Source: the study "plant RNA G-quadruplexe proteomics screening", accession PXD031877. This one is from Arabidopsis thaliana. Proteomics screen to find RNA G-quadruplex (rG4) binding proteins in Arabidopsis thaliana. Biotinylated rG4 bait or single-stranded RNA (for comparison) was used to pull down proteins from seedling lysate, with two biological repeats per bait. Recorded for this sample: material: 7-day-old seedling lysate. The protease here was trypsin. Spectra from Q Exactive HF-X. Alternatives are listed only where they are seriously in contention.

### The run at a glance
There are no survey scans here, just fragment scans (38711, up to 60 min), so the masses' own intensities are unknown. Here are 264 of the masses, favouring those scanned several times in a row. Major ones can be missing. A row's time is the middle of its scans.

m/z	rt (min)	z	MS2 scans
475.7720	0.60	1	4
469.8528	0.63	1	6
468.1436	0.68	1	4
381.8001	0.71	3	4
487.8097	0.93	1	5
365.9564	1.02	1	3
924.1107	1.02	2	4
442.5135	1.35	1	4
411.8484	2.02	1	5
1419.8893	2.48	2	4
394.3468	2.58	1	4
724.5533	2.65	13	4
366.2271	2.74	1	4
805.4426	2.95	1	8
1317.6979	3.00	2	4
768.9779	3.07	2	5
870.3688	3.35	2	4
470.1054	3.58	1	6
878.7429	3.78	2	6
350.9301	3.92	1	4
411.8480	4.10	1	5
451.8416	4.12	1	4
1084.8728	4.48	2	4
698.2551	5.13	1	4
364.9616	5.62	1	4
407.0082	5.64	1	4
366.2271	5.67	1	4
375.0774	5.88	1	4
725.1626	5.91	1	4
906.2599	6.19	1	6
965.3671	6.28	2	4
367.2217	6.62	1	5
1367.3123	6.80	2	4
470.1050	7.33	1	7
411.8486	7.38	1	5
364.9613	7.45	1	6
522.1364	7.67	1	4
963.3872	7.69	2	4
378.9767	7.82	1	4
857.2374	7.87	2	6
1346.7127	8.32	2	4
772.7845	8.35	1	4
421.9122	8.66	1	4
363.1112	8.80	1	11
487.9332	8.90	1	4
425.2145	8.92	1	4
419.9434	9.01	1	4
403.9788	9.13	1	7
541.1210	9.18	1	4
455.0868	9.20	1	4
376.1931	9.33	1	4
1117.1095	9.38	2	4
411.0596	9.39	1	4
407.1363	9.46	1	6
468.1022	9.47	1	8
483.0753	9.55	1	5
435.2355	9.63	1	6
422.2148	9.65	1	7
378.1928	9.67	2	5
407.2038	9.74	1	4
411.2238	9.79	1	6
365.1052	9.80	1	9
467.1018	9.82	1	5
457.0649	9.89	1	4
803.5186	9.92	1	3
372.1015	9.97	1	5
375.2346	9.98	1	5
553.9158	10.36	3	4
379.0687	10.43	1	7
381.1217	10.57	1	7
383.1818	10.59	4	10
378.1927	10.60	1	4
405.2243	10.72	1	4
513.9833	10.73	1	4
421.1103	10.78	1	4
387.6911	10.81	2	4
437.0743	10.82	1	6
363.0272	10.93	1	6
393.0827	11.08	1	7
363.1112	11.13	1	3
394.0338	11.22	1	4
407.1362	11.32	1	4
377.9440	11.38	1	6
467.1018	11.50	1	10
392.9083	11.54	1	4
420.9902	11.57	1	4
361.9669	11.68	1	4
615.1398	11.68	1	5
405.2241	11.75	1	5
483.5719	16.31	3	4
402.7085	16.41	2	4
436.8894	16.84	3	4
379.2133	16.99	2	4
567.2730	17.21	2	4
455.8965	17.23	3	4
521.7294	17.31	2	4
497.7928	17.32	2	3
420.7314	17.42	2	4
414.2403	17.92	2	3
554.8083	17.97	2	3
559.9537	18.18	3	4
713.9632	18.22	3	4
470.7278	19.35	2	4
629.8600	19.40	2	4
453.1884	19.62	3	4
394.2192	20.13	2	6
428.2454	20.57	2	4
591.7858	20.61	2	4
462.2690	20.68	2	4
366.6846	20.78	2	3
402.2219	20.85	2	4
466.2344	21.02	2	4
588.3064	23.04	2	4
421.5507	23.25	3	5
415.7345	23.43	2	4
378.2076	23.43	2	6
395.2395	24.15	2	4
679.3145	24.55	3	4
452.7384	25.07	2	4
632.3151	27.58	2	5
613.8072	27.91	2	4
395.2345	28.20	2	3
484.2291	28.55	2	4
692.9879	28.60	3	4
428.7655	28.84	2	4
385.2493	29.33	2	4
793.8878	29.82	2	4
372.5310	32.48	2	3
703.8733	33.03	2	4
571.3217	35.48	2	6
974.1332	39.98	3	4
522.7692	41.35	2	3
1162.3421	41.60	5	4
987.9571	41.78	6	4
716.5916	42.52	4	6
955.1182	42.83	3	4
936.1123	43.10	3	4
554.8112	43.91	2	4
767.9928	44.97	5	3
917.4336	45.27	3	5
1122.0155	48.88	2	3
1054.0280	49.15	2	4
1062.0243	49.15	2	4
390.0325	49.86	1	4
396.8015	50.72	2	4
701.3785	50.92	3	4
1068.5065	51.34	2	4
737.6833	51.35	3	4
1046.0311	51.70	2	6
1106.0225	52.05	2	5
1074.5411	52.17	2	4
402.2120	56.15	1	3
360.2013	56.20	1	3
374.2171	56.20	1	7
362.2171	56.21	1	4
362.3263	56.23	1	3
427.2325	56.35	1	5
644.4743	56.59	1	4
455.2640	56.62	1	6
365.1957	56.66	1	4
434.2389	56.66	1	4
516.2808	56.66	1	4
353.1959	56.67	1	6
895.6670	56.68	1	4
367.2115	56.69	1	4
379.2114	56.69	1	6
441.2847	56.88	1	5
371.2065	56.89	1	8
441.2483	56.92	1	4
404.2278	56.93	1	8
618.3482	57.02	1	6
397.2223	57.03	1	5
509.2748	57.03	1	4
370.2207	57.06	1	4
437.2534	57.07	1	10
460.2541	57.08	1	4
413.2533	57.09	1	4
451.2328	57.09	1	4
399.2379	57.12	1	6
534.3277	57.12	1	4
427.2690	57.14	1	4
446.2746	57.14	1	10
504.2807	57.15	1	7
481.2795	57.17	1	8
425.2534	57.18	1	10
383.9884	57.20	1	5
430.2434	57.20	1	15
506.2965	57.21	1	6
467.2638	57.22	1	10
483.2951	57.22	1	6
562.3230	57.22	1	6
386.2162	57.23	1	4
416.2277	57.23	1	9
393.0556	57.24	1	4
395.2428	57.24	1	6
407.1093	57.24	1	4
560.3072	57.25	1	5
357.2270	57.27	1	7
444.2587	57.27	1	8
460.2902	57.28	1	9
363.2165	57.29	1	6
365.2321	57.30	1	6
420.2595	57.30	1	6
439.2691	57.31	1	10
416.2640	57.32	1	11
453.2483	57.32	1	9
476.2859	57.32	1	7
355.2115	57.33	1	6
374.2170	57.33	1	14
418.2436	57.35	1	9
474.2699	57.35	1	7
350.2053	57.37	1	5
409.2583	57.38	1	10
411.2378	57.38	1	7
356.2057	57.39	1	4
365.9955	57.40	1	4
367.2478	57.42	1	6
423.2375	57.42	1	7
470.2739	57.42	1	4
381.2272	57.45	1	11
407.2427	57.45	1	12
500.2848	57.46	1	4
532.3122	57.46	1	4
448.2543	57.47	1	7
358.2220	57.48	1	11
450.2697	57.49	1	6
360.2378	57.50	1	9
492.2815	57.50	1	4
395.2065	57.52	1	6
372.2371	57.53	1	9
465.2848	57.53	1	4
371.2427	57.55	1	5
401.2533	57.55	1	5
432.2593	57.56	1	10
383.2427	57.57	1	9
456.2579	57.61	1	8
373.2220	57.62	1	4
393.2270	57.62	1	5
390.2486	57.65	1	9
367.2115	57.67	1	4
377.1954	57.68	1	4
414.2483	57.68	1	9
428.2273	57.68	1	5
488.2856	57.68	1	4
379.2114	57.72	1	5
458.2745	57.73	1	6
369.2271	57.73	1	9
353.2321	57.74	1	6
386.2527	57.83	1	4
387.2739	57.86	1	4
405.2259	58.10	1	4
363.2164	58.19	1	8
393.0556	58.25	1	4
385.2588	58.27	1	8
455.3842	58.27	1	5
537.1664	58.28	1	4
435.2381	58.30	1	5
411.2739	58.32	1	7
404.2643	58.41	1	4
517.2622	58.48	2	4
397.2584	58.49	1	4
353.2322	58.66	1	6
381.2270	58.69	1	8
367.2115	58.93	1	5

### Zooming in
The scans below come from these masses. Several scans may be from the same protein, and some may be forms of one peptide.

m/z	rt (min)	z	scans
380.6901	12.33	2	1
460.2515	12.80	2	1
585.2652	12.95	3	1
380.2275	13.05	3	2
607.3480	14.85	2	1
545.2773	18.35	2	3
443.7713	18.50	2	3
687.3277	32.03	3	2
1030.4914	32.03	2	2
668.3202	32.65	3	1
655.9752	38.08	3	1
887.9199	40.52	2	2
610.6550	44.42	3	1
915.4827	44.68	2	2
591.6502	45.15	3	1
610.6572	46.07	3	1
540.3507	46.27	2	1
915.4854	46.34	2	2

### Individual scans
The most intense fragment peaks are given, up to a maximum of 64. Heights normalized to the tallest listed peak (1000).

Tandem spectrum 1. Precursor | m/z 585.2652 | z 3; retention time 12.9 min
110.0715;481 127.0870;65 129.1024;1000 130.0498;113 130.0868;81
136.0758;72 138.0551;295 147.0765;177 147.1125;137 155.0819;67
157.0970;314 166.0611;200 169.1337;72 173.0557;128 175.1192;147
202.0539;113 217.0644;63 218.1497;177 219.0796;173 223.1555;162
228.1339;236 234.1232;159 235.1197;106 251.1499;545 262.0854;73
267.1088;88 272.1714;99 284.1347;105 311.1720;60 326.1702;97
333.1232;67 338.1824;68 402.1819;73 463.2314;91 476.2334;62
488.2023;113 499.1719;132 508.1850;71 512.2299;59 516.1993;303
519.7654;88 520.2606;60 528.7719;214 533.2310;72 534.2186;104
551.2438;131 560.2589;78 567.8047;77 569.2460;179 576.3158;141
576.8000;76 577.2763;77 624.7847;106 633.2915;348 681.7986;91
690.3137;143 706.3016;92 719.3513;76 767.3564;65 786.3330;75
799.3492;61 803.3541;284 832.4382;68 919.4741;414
Labelled peaks: 147.0765 y1 | 284.1347 y2 | 569.2460 y6 | 706.3016 y7 | 803.3541 y8 | 402.1819 y8++ | 633.2915 y12++ | 690.3137 y13++ | 799.3492 y15++ | 157.0970 b2 | 228.1339 b3 | 130.0498 y1-NH3 | 267.1088 y2-NH3 | 786.3330 y8-NH3 | 624.7847 y12-NH3++ | 681.7986 y13-NH3++ | 311.1720 b4-CH4SO | 129.1024 a2 | 219.0796 int AM(ox) | 235.1197 int HP | 262.0854 int M(ox)N | 326.1702 int PVE | 333.1232 int AM(ox)N | 463.2314 int PVEH | 110.0715 imm H
Hits: {"GVAM(ox)NPVEHPHGGGNHQ": "99%"}

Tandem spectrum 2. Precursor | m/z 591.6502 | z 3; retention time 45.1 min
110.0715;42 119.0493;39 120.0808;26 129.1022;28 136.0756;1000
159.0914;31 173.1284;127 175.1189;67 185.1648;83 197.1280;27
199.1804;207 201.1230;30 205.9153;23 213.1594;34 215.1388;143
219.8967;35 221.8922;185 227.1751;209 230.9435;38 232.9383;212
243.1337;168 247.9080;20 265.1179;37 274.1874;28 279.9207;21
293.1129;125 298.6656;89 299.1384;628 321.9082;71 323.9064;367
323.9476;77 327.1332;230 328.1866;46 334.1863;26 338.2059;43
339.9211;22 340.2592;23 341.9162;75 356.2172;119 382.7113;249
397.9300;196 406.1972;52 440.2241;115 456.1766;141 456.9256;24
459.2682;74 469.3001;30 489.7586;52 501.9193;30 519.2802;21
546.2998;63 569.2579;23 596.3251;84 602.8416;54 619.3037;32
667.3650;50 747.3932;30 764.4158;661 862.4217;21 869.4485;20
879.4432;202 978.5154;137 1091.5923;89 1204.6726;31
Labelled peaks: 175.1189 y1 | 274.1874 y2 | 459.2682 y4 | 596.3251 y5 | 298.6656 y5++ | 667.3650 y6 | 334.1863 y6++ | 764.4158 y7 | 382.7113 y7++ | 879.4432 y8 | 440.2241 y8++ | 978.5154 y9 | 489.7586 y9++ | 1091.5923 y10 | 546.2998 y10++ | 1204.6726 y11 | 602.8416 y11++ | 327.1332 b2 | 456.1766 b3 | 569.2579 b4 | 747.3932 y7-NH3 | 862.4217 y8-NH3 | 299.1384 a2 | 185.1648 int LV-CO | 199.1804 int II-CO | 213.1594 int LV | 215.1388 int EI-CO | 227.1751 int II | 243.1337 int EI | 265.1179 int YE-CO | 293.1129 int YE | 328.1866 int LVD | 338.2059 int EII-H2O | 340.2592 int IIL | 356.2172 int EII | 406.1972 int YEI | 469.3001 int EIIL | 519.2802 int YEII | 110.0715 imm H | 136.0756 imm Y
Hits: {"YYEIILVDPAHNAVR": "99%"}

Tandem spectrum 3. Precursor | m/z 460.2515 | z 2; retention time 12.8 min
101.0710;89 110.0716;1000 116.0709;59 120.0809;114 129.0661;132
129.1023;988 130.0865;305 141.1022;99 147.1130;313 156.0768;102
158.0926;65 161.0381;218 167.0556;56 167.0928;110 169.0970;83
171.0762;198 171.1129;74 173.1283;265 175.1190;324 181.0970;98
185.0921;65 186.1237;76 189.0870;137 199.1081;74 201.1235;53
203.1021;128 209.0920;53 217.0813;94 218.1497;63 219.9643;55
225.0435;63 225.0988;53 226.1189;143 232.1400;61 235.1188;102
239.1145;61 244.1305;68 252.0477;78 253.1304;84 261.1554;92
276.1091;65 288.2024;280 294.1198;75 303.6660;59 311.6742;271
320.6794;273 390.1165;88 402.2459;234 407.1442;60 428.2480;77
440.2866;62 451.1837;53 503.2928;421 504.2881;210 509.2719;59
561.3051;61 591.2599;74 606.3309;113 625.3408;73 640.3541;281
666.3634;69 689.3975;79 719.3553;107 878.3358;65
Labelled peaks: 147.1130 y1 | 504.2881 y4 | 689.3975 y5 | 129.1023 y1-H2O | 130.0865 y1-NH3 | 440.2866 y4-CH4SO | 244.1305 y4-NH3++ | 203.1021 a2 | 428.2480 precursor-CH4SO++
Hits: {"TEK(cam)PM(ox)LK": "20%", "(cam)-TEKPM(ox)LK": "15%"}
These differ only in where the modification sits.

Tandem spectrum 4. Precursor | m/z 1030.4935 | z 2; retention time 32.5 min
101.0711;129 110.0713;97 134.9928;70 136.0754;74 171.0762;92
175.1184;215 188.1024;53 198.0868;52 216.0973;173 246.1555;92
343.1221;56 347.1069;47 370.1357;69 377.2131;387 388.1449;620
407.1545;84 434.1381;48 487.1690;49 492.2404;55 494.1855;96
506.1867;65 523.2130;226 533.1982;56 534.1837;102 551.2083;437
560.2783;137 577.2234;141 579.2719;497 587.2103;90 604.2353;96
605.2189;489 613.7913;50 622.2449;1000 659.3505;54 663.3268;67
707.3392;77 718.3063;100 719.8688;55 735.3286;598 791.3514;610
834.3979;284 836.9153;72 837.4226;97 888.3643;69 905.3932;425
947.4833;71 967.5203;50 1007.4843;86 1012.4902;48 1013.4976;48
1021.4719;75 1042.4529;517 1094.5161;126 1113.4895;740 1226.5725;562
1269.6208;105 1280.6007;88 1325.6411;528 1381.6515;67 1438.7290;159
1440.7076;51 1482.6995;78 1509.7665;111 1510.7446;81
Labelled peaks: 175.1184 y1 | 377.2131 y3 | 492.2404 y4 | 579.2719 y5 | 791.3514 y7 | 905.3932 y8 | 1042.4529 y9 | 1113.4895 y10 | 1226.5725 y11 | 613.7913 y11++ | 1325.6411 y12 | 663.3268 y12++ | 1438.7290 y13 | 719.8688 y13++ | 1509.7665 y14 | 836.9153 y15++ | 216.0973 b2 | 388.1449 b4 | 551.2083 b5 | 622.2449 b6 | 735.3286 b7 | 834.3979 b8 | 947.4833 b9 | 1269.6208 b12 | 888.3643 y8-NH3 | 198.0868 b2-H2O | 370.1357 b4-H2O | 533.1982 b5-H2O | 604.2353 b6-H2O | 101.0711 a1 | 188.1024 a2 | 523.2130 a5 | 707.3392 a7 | 1021.4719 precursor-H2O++ | 407.1545 int GDYA | 110.0713 imm H | 136.0754 imm Y | 837.4226 y15++ iso1
Hits: {"(cam)-ASGDYAIVIAHNPDSDTTR": "35%", "ASGD(cam)YAIVIAHNPDSDTTR": "25%"}
These differ only in where the modification sits.

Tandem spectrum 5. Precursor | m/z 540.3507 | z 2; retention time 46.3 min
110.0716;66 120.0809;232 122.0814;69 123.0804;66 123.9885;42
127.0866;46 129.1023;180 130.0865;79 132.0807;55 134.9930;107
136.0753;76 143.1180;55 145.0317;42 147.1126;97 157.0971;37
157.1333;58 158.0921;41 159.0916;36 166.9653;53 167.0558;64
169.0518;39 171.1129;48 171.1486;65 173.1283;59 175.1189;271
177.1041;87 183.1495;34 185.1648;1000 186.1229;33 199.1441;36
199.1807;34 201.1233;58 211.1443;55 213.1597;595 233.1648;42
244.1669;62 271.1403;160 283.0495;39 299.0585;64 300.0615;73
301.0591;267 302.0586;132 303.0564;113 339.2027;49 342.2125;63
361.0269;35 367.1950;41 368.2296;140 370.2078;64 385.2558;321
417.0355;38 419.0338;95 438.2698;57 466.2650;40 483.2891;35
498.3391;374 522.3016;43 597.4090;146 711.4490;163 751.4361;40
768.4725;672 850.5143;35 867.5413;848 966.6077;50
Labelled peaks: 175.1189 y1 | 385.2558 y3 | 498.3391 y4 | 597.4090 y5 | 711.4490 y6 | 768.4725 y7 | 867.5413 y8 | 966.6077 y9 | 213.1597 b2 | 483.2891 b5 | 158.0921 y1-NH3 | 368.2296 y3-NH3 | 850.5143 y8-NH3 | 466.2650 b5-NH3 | 185.1648 a2 | 129.1023 int VG-CO | 157.0971 int VG | 171.1486 int VV-CO | 183.1495 int LP-CO | 199.1441 int VV | 211.1443 int LP | 271.1403 int VGN | 370.2078 int VVGN
Hits: {"LVVGNVLPLR": "99%"}

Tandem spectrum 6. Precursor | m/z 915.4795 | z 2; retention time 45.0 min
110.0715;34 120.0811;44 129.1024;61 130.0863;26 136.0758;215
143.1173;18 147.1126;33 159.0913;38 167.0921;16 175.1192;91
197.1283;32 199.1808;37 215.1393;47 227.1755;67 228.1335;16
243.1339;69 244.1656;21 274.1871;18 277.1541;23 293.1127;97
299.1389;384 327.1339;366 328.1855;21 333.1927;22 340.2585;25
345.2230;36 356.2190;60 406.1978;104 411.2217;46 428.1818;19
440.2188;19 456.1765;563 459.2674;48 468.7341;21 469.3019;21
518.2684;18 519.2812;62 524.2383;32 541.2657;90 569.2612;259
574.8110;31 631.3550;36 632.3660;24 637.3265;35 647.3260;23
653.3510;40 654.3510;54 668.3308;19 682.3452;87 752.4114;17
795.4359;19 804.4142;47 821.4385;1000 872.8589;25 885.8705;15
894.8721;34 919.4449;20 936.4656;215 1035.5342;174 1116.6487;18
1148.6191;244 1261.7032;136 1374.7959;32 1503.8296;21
Compared with scan 2, this peptide measures about 57.02 Da heavier. Shared peaks include that scan's b2, b3, b4, y1, y2 and y4. Shifted by that mass, divided by the ion's charge: that scan's y5 to 653.3510, y7 to 821.4385, y7++ to 411.2217, y8 to 936.4656, y8++ to 468.7341.
Labelled peaks: 175.1192 y1 | 274.1871 y2 | 345.2230 y3 | 459.2674 y4 | 653.3510 y5 | 821.4385 y7 | 411.2217 y7++ | 936.4656 y8 | 468.7341 y8++ | 1035.5342 y9 | 518.2684 y9++ | 1148.6191 y10 | 574.8110 y10++ | 1261.7032 y11 | 631.3550 y11++ | 1374.7959 y12 | 1503.8296 y13 | 752.4114 y13++ | 327.1339 b2 | 456.1765 b3 | 569.2612 b4 | 682.3452 b5 | 795.4359 b6 | 804.4142 y7-NH3 | 919.4449 y8-NH3 | 299.1389 a2 | 428.1818 a3 | 541.2657 a4 | 654.3510 a5 | 199.1808 int II-CO | 215.1393 int EI-CO | 227.1755 int II | 243.1339 int EI | 293.1127 int YE | 328.1855 int LVD | 340.2585 int IIL | 356.2190 int EII | 406.1978 int YEI | 469.3019 int EIIL | 519.2812 int YEII | 647.3260 int PAH(cam)NAV | 110.0715 imm H | 136.0758 imm Y
Hits: {"YYEIILVDPAH(cam)NAVR": "90%"}

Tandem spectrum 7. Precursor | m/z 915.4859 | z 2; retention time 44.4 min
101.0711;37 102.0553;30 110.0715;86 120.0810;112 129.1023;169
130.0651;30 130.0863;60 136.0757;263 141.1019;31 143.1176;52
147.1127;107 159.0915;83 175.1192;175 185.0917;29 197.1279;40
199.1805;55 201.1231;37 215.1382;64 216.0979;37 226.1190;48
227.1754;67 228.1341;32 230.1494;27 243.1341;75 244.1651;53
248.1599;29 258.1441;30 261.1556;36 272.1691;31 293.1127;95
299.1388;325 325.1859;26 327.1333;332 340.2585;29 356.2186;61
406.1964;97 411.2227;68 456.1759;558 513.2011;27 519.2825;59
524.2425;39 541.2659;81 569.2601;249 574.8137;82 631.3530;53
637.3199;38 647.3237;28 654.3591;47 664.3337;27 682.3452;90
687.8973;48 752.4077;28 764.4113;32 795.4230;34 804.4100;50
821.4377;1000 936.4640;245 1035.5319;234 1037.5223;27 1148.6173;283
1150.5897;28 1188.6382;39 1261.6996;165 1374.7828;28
Same precursor as scan 6. The peaks in common include that scan's y7++, y8, y9, y10, y10++, y11, y11++ and y12.
Labelled peaks: 175.1192 y1 | 821.4377 y7 | 411.2227 y7++ | 936.4640 y8 | 1035.5319 y9 | 1148.6173 y10 | 574.8137 y10++ | 1261.6996 y11 | 631.3530 y11++ | 1374.7828 y12 | 687.8973 y12++ | 327.1333 b2 | 456.1759 b3 | 569.2601 b4 | 682.3452 b5 | 795.4230 b6 | 804.4100 y7-NH3 | 664.3337 b5-H2O | 299.1388 a2 | 541.2659 a4 | 199.1805 int II-CO | 215.1382 int EI-CO | 227.1754 int II | 243.1341 int EI | 293.1127 int YE | 340.2585 int IIL | 356.2186 int EII | 406.1964 int YEI | 519.2825 int YEII | 647.3237 int PAH(cam)NAV | 102.0553 imm E | 110.0715 imm H | 136.0757 imm Y
Hits: {"YYEIILVDPAH(cam)NAVR": "65%"}

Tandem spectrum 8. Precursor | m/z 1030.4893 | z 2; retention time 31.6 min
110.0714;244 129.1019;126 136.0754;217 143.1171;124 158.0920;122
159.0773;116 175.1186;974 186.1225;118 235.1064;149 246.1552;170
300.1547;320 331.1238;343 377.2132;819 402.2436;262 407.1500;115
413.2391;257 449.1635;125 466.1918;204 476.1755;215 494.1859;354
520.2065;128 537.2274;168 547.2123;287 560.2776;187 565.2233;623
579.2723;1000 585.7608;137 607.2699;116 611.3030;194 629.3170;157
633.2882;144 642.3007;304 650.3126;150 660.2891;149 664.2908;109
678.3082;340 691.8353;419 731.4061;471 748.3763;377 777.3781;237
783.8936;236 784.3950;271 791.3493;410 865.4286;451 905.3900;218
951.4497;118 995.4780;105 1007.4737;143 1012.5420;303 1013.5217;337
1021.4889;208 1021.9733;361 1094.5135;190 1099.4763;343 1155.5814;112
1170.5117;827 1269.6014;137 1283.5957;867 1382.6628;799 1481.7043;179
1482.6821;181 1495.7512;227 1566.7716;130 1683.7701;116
Labelled peaks: 175.1186 y1 | 377.2132 y3 | 579.2723 y5 | 791.3493 y7 | 905.3900 y8 | 1099.4763 y9 | 1170.5117 y10 | 585.7608 y10++ | 1283.5957 y11 | 642.3007 y11++ | 1382.6628 y12 | 691.8353 y12++ | 1495.7512 y13 | 748.3763 y13++ | 1566.7716 y14 | 783.8936 y14++ | 865.4286 y15++ | 951.4497 y17++ | 159.0773 b2 | 331.1238 b4 | 494.1859 b5 | 565.2233 b6 | 678.3082 b7 | 777.3781 b8 | 1155.5814 b11 | 1481.7043 b14 | 1683.7701 b16 | 158.0920 y1-NH3 | 633.2882 y11-H2O++ | 476.1755 b5-H2O | 547.2123 b6-H2O | 660.2891 b7-H2O | 466.1918 a5 | 537.2274 a6 | 650.3126 a7 | 1021.4889 precursor-H2O++ | 1021.9733 precursor-NH3++ | 235.1064 int YA | 110.0714 imm H | 136.0754 imm Y | 784.3950 y14++ iso1
Hits: {"ASGDYAIVIAH(cam)NPDSDTTR": "90%"}

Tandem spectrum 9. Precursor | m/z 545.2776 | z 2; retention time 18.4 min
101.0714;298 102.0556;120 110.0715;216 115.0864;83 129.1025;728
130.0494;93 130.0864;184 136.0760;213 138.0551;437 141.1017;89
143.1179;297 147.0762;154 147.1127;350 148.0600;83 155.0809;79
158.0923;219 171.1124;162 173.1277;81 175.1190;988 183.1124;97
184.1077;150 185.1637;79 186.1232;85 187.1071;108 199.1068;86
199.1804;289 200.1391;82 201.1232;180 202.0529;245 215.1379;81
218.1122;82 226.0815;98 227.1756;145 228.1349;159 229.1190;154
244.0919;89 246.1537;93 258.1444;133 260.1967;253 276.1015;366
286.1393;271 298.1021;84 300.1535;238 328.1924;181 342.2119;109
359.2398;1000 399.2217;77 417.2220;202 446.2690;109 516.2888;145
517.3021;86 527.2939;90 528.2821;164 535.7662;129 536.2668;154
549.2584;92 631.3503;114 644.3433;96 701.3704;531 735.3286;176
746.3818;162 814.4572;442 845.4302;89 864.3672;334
Labelled peaks: 175.1190 y1 | 417.2220 y5 | 516.2888 y6 | 644.3433 y7 | 701.3704 y8 | 814.4572 y9 | 276.1015 b2 | 158.0923 y1-NH3 | 399.2217 y9-NH3++ | 101.0714 a1 | 536.2668 precursor-H2O++ | 228.1349 int VAG
Hits: {"(cam)-AM(ox)IGQVAGGGR": "90%"}

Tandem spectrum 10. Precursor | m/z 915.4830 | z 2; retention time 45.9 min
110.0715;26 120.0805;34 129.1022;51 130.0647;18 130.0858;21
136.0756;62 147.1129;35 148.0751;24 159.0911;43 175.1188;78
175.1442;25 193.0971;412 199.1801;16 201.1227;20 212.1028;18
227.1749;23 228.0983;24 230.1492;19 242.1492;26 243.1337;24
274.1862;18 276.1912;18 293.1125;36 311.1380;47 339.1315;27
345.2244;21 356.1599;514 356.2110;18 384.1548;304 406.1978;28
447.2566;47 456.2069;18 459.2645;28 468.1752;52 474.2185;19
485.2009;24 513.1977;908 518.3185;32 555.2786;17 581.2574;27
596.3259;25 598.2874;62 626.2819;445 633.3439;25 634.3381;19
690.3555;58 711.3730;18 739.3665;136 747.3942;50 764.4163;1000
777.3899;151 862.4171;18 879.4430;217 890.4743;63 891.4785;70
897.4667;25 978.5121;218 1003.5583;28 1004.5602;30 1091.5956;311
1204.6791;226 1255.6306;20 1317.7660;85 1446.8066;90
Same precursor as scan 6. A modification may sit on another residue here, which would move the fragments between the two sites. The peaks in common include scan 6's y1, y2, y3 and y4.
Labelled peaks: 175.1188 y1 | 274.1862 y2 | 345.2244 y3 | 459.2645 y4 | 596.3259 y5 | 764.4163 y7 | 879.4430 y8 | 978.5121 y9 | 1091.5956 y10 | 1204.6791 y11 | 1317.7660 y12 | 1446.8066 y13 | 384.1548 b2 | 513.1977 b3 | 626.2819 b4 | 739.3665 b5 | 747.3942 y7-NH3 | 862.4171 y8-NH3 | 193.0971 a1 | 356.1599 a2 | 485.2009 a3 | 598.2874 a4 | 711.3730 a5 | 199.1801 int II-CO | 227.1749 int II | 243.1337 int EI | 293.1125 int YE | 406.1978 int YEI | 110.0715 imm H | 136.0756 imm Y
Hits: {"(cam)-YYEIILVDPAHNAVR": "75%"}

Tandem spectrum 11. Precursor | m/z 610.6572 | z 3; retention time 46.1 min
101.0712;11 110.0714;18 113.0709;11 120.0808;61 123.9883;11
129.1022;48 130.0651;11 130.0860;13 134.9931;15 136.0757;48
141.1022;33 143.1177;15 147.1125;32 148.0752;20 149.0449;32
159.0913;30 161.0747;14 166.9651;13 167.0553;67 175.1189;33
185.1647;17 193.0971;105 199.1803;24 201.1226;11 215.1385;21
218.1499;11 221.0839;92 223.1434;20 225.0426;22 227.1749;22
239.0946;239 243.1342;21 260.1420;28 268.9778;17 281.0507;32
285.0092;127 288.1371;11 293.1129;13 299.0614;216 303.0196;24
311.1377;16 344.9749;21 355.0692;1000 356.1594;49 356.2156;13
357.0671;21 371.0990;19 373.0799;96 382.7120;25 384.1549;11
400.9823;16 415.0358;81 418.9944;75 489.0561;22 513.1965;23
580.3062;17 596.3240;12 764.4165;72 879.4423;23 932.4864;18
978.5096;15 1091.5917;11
Labelled peaks: 175.1189 y1 | 596.3240 y5 | 764.4165 y7 | 382.7120 y7++ | 879.4423 y8 | 978.5096 y9 | 1091.5917 y10 | 384.1549 b2 | 513.1965 b3 | 193.0971 a1 | 356.1594 a2 | 110.0714 imm H | 136.0757 imm Y
Hits: {"(cam)-YYEIILVDPAHNAVR": "40%"}

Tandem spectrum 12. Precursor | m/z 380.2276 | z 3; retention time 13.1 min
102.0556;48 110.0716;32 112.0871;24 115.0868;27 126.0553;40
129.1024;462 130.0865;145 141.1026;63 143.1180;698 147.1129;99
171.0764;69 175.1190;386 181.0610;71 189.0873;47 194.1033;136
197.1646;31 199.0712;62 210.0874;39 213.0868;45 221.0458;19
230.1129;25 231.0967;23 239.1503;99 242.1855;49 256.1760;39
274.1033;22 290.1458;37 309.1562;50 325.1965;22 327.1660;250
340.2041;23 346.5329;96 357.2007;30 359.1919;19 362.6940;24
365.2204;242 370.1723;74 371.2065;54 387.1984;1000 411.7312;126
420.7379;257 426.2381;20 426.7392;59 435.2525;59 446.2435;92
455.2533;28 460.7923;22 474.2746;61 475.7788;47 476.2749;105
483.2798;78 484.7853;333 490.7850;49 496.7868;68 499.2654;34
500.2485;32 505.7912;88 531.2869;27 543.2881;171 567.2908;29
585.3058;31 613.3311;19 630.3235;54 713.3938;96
Labelled peaks: 147.1129 y1 | 359.1919 y3 | 713.3938 y6 | 357.2007 y6++ | 435.2525 y7++ | 484.7853 y8++ | 496.7868 b8++ | 129.1024 y1-H2O | 130.0865 y1-NH3 | 426.7392 y7-NH3++ | 475.7788 y8-H2O++ | 476.2749 y8-NH3++ | 143.1180 a1 | 242.1855 a2 | 567.2908 int PTRPD | 112.0871 imm R-NH3
Hits: {"(cam)-LVRPTRPDK": "85%"}

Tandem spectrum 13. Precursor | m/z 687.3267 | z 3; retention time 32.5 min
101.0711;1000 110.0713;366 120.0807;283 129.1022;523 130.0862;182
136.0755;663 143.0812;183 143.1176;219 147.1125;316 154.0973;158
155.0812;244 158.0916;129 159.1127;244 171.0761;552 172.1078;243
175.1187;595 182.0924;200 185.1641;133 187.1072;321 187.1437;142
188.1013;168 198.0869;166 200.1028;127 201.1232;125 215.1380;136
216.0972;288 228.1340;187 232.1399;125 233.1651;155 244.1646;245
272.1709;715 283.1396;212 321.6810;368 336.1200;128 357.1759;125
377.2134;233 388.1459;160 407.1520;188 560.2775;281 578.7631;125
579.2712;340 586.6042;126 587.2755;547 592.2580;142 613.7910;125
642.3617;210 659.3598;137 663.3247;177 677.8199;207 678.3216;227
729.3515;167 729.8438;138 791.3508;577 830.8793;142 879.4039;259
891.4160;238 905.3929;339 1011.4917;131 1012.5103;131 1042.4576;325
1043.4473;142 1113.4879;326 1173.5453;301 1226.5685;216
The same neutral mass as scan 8, at another charge. A modification may sit on another residue here, which would move the fragments between the two sites. The peaks in common include scan 8's y1, y3, y5, y7 and y8.
Labelled peaks: 175.1187 y1 | 377.2134 y3 | 579.2712 y5 | 791.3508 y7 | 905.3929 y8 | 1042.4576 y9 | 1113.4879 y10 | 1226.5685 y11 | 613.7910 y11++ | 663.3247 y12++ | 216.0972 b2 | 388.1459 b4 | 158.0916 y1-NH3 | 198.0869 b2-H2O | 101.0711 a1 | 188.1013 a2 | 336.1200 int GDY | 407.1520 int GDYA | 110.0713 imm H | 136.0755 imm Y
Hits: {"(cam)-ASGDYAIVIAHNPDSDTTR": "70%"}

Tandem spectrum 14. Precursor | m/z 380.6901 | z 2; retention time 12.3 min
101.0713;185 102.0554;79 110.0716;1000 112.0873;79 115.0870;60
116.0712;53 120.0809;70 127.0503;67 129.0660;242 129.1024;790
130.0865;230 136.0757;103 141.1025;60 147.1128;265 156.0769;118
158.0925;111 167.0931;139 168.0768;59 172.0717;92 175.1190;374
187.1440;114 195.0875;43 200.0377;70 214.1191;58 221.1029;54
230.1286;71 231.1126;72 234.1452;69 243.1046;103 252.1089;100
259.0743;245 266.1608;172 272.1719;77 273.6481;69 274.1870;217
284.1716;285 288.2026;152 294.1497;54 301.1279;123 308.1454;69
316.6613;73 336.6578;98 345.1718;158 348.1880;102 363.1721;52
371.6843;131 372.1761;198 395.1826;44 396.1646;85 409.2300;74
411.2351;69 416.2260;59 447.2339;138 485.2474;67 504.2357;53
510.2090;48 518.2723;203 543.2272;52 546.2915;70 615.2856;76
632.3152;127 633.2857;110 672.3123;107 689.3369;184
Labelled peaks: 147.1128 y1 | 284.1716 y2 | 447.2339 y3 | 518.2723 y4 | 632.3152 y5 | 316.6613 y5++ | 689.3369 y6 | 345.1718 y6++ | 129.0660 b2 | 129.1024 y1-H2O | 130.0865 y1-NH3 | 266.1608 y2-H2O | 615.2856 y5-NH3 | 308.1454 y5-NH3++ | 672.3123 y6-NH3 | 336.6578 y6-NH3++ | 101.0713 a2 | 371.6843 precursor-H2O++ | 372.1761 precursor-NH3++ | 172.0717 int GN | 301.1279 int YH | 110.0716 imm H | 136.0757 imm Y
Hits: {"AGNAYHK": "99%"}

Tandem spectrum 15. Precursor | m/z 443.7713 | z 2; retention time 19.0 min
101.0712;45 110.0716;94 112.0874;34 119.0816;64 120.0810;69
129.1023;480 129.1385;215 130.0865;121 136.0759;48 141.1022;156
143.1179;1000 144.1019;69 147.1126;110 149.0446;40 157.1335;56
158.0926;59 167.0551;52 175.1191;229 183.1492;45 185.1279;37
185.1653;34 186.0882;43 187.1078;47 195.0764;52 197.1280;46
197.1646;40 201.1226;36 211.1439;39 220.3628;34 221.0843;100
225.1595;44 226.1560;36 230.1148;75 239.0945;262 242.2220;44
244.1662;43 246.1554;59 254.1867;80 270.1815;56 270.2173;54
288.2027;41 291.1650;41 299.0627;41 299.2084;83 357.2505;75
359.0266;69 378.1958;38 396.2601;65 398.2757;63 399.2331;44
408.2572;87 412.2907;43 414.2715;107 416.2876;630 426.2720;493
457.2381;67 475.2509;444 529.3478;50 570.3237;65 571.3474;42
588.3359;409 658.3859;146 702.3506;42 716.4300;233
Labelled peaks: 147.1126 y1 | 291.1650 y3 | 378.1958 y4 | 475.2509 y5 | 588.3359 y6 | 716.4300 y7 | 299.2084 b2 | 412.2907 b3 | 129.1023 y1-H2O | 130.0865 y1-NH3 | 457.2381 y5-H2O | 570.3237 y6-H2O | 143.1179 a1 | 426.2720 int KLPS
Hits: {"(cam)-IKLPSGSK": "85%"}

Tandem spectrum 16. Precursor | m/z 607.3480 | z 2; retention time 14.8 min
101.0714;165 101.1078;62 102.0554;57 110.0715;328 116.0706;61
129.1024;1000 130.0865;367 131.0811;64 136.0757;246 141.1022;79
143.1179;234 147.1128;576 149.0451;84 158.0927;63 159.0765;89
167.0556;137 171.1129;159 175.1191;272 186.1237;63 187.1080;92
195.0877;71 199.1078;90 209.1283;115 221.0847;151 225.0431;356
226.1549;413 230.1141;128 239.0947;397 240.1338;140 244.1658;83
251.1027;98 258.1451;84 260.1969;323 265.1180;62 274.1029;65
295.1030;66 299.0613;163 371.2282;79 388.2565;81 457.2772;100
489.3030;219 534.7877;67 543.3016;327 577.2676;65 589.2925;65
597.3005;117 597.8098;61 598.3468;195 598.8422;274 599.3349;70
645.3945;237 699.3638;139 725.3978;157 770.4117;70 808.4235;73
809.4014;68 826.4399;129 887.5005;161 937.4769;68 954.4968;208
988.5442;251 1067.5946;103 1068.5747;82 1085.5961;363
Labelled peaks: 147.1128 y1 | 260.1969 y2 | 388.2565 y3 | 489.3030 y4 | 645.3945 y6 | 887.5005 y8 | 988.5442 y9 | 1085.5961 y10 | 543.3016 y10++ | 226.1549 b2 | 725.3978 b7 | 826.4399 b8 | 954.4968 b9 | 1067.5946 b10 | 129.1024 y1-H2O | 130.0865 y1-NH3 | 371.2282 y3-NH3 | 1068.5747 y10-NH3 | 534.7877 y10-NH3++ | 209.1283 b2-NH3 | 937.4769 b9-NH3 | 101.1078 a1 | 598.3468 precursor-H2O++ | 598.8422 precursor-NH3++ | 171.1129 int PT-CO | 199.1078 int PT | 230.1141 int TQ | 240.1338 int GVT-H2O | 258.1451 int GVT | 597.3005 int PTNQGV | 101.0714 imm Q
Hits: {"KPTNQGVTQLK": "99%"}

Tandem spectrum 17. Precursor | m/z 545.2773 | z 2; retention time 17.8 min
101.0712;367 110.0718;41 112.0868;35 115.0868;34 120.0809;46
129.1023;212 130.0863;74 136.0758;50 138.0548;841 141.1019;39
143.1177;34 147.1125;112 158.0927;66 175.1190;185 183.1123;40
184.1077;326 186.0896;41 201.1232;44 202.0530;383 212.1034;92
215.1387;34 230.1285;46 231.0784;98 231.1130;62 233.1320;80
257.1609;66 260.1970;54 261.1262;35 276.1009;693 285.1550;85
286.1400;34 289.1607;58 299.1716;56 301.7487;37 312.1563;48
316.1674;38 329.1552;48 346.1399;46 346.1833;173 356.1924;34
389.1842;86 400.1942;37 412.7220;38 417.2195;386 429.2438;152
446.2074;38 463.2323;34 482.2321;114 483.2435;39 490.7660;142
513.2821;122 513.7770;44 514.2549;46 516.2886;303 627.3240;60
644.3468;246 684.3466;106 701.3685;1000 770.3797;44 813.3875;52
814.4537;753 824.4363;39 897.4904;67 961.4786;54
The same precursor as scan 9. The peaks in common include that scan's b2, y1, y5, y6, y7, y8 and y9.
Labelled peaks: 175.1190 y1 | 289.1607 y3 | 346.1833 y4 | 417.2195 y5 | 516.2886 y6 | 644.3468 y7 | 701.3685 y8 | 814.4537 y9 | 961.4786 y10 | 276.1009 b2 | 389.1842 b3 | 446.2074 b4 | 158.0927 y1-NH3 | 329.1552 y4-NH3 | 400.1942 y5-NH3 | 627.3240 y7-NH3 | 684.3466 y8-NH3 | 897.4904 y10-CH4SO | 212.1034 b2-CH4SO | 101.0712 a1 | 233.1320 int M(ox)I-CO | 261.1262 int M(ox)I | 285.1550 int GQV | 299.1716 int IGQ | 356.1924 int GQVA | 112.0868 imm R-NH3
Hits: {"(cam)-AM(ox)IGQVAGGGR": "90%"}

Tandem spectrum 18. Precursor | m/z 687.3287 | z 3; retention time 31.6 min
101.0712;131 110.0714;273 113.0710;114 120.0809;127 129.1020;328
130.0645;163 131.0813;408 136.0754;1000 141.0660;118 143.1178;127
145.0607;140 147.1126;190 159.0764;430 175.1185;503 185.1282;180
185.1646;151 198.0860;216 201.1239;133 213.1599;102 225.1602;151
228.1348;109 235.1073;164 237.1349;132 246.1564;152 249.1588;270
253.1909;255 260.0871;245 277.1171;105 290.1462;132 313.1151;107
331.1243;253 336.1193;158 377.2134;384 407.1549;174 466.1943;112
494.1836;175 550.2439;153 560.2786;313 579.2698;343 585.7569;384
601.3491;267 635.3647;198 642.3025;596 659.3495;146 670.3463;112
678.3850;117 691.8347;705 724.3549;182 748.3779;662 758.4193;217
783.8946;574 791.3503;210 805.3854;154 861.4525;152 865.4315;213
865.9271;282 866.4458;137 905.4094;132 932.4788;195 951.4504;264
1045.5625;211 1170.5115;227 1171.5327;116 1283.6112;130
Same neutral mass as scan 8, in a different charge state and at about the same time. Shared peaks include scan 8's y10, y10++, y11++, y12++, y13++, y14++, y15++ and y17++.
Labelled peaks: 175.1185 y1 | 377.2134 y3 | 579.2698 y5 | 791.3503 y7 | 550.2439 y9++ | 1170.5115 y10 | 585.7569 y10++ | 642.3025 y11++ | 691.8347 y12++ | 748.3779 y13++ | 783.8946 y14++ | 865.4315 y15++ | 951.4504 y17++ | 159.0764 b2 | 331.1243 b4 | 494.1836 b5 | 141.0660 b2-H2O | 198.0860 b3-H2O | 313.1151 b4-H2O | 131.0813 a2 | 466.1943 a5 | 145.0607 int SG | 185.1282 int AI | 185.1646 int IV-CO | 213.1599 int IV | 235.1073 int YA | 260.0871 int SGD | 336.1193 int GDY | 407.1549 int GDYA | 110.0714 imm H | 136.0754 imm Y | 865.9271 y15++ iso1
Hits: {"ASGDYAIVIAH(cam)NPDSDTTR": "75%"}

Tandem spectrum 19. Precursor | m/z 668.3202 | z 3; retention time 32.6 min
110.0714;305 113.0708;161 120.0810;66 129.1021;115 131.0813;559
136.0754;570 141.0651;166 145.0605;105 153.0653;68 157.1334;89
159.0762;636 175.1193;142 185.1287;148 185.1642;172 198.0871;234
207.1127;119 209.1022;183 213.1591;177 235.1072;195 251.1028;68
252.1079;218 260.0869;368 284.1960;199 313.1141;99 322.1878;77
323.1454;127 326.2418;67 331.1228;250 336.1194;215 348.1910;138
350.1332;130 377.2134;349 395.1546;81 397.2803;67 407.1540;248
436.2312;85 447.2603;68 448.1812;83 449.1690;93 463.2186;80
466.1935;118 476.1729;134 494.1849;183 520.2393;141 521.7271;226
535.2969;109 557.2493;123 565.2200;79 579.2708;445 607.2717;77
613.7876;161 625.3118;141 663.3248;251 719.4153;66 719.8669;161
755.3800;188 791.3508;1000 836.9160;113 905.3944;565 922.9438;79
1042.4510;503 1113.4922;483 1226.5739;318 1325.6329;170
Relative to scan 8, this peptide measures about 57.03 Da lighter. Shared peaks include scan 8's b4, b5, b6, y1, y3, y5, y7 and y8. Moved by the same mass, divided by the ion's charge: scan 8's y9 to 1042.4510, y10 to 1113.4922, y10++ to 557.2493, y11 to 1226.5739, y11++ to 613.7876.
Labelled peaks: 175.1193 y1 | 377.2134 y3 | 579.2708 y5 | 791.3508 y7 | 905.3944 y8 | 1042.4510 y9 | 521.7271 y9++ | 1113.4922 y10 | 557.2493 y10++ | 1226.5739 y11 | 613.7876 y11++ | 1325.6329 y12 | 663.3248 y12++ | 719.8669 y13++ | 755.3800 y14++ | 836.9160 y15++ | 922.9438 y17++ | 159.0762 b2 | 331.1228 b4 | 494.1849 b5 | 565.2200 b6 | 141.0651 b2-H2O | 198.0871 b3-H2O | 313.1141 b4-H2O | 476.1729 b5-H2O | 131.0813 a2 | 466.1935 a5 | 145.0605 int SG | 157.1334 int AI-CO | 185.1287 int AI | 185.1642 int IV-CO | 207.1127 int YA-CO | 209.1022 int AH | 213.1591 int IV | 235.1072 int YA | 252.1079 int HN | 260.0869 int SGD | 284.1960 int AIV | 322.1878 int IAH | 323.1454 int AHN | 326.2418 int IVI | 336.1194 int GDY | 348.1910 int YAI | 350.1332 int DYA | 397.2803 int AIVI | 407.1540 int GDYA | 436.2312 int IAHN | 447.2603 int YAIV | 463.2186 int DYAI | 110.0714 imm H | 136.0754 imm Y
Hits: {"ASGDYAIVIAHNPDSDTTR": "99%"}

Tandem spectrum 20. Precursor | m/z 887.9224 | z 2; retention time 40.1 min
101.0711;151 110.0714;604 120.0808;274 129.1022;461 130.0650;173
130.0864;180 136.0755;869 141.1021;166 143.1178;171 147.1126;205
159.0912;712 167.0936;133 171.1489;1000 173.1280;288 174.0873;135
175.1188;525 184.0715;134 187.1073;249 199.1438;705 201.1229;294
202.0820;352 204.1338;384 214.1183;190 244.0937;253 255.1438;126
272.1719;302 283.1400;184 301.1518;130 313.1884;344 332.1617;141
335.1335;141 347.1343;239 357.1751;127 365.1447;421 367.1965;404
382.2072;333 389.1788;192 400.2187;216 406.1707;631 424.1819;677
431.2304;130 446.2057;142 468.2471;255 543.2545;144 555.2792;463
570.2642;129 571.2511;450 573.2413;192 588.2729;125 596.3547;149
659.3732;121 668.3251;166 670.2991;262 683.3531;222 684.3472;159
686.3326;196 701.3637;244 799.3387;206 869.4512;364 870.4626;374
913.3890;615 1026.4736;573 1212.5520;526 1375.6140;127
Labelled peaks: nothing assigned
Hits: no peptide assigned

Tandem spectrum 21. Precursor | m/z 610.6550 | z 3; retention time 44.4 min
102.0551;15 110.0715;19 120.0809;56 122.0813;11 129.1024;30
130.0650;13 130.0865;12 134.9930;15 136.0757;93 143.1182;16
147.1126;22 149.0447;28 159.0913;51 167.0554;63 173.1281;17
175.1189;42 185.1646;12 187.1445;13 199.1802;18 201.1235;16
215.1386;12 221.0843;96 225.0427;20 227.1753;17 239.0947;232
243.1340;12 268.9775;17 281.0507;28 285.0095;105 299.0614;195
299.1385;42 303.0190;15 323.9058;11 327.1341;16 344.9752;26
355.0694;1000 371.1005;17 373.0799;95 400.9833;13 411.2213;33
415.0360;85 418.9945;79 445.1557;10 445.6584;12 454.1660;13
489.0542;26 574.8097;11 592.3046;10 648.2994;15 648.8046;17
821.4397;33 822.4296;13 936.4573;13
Labelled peaks: 175.1189 y1 | 821.4397 y7 | 411.2213 y7++ | 936.4573 y8 | 574.8097 y10++ | 327.1341 b2 | 299.1385 a2 | 102.0551 imm E | 110.0715 imm H | 136.0757 imm Y
Hits: {"YYEIILVDPAH(cam)NAVR": "35%"}

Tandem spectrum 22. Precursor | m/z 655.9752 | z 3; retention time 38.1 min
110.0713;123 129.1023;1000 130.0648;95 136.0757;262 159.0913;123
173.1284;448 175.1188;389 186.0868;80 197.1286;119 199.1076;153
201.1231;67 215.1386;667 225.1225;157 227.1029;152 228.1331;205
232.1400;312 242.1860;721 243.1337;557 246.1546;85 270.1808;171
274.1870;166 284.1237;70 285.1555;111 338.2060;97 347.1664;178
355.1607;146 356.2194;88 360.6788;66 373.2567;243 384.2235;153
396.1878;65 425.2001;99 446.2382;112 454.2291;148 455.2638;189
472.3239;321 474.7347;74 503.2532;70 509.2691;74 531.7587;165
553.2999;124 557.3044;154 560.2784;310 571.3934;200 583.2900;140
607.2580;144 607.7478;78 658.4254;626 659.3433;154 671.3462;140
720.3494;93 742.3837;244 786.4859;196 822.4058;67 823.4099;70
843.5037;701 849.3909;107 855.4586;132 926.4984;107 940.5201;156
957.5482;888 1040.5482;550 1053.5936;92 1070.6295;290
Labelled peaks: 175.1188 y1 | 347.1664 y3 | 446.2382 y4 | 583.2900 y5 | 720.3494 y6 | 360.6788 y6++ | 849.3909 y7 | 425.2001 y7++ | 474.7347 y8++ | 531.7587 y9++ | 607.2580 y10++ | 201.1231 b2 | 173.1284 a2 | 270.1808 a3 | 110.0713 imm H
Hits: {"SIPEGAVVC(triox)NVEHHVGDR": "75%"}

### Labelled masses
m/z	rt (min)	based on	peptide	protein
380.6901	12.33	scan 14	AGNAYHK	RPL8A (or a close relative)
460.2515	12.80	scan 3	TEK(cam)PM(ox)LK (only a guess)	RPL8A (or a close relative), if the peptide is right
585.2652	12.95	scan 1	GVAM(ox)NPVEHPHGGGNHQ	RPL8A (or a close relative)
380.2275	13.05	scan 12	(cam)-LVRPTRPDK	RPL15A (or a close relative)
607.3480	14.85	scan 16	KPTNQGVTQLK	RPL15A (or a close relative)
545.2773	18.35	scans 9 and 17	(cam)-AM(ox)IGQVAGGGR	RPL8A (or a close relative)
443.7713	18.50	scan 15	(cam)-IKLPSGSK	RPL8A (or a close relative)
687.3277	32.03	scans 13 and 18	ASGDYAIVIAH(cam)NPDSDTTR (uncertain)	RPL8A, if the peptide is right
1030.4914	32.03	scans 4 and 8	ASGDYAIVIAH(cam)NPDSDTTR	RPL8A
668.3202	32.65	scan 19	ASGDYAIVIAHNPDSDTTR	RPL8A
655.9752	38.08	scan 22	SIPEGAVVC(triox)NVEHHVGDR (uncertain)	RPL8A, if the peptide is right
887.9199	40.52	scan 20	unknown	-
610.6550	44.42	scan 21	YYEIILVDPAH(cam)NAVR (only a guess)	RPL15A (or a close relative), if the peptide is right
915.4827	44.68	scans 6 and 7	YYEIILVDPAH(cam)NAVR	RPL15A (or a close relative)
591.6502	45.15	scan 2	YYEIILVDPAHNAVR	RPL15A (or a close relative)
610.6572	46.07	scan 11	(cam)-YYEIILVDPAHNAVR (only a guess)	RPL15A (or a close relative), if the peptide is right
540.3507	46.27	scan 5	LVVGNVLPLR	RPL8A (or a close relative)
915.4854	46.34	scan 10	(cam)-YYEIILVDPAHNAVR (uncertain)	RPL15A (or a close relative), if the peptide is right

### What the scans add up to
- Scans 1, 5, 8, 9, 14, 15, 17 and 19: 6 peptides of Large ribosomal subunit protein uL2z (RPL8A, P46286). These scans cover residues 96-105, 129-155, 164-174, 182-188 and 201-217 of its 258 residues. 5 of the peptides could also come from a close relative. Scans 3, 4, 13, 18 and 22 may belong here too.
- Scans 2, 6, 12 and 16: 3 peptides of Large ribosomal subunit protein eL15z (RPL15A, O23515). These scans cover residues 39-47, 83-93 and 129-143 of its 204 residues. Each could also come from a close relative. Scans 7, 10, 11 and 21 may belong here too.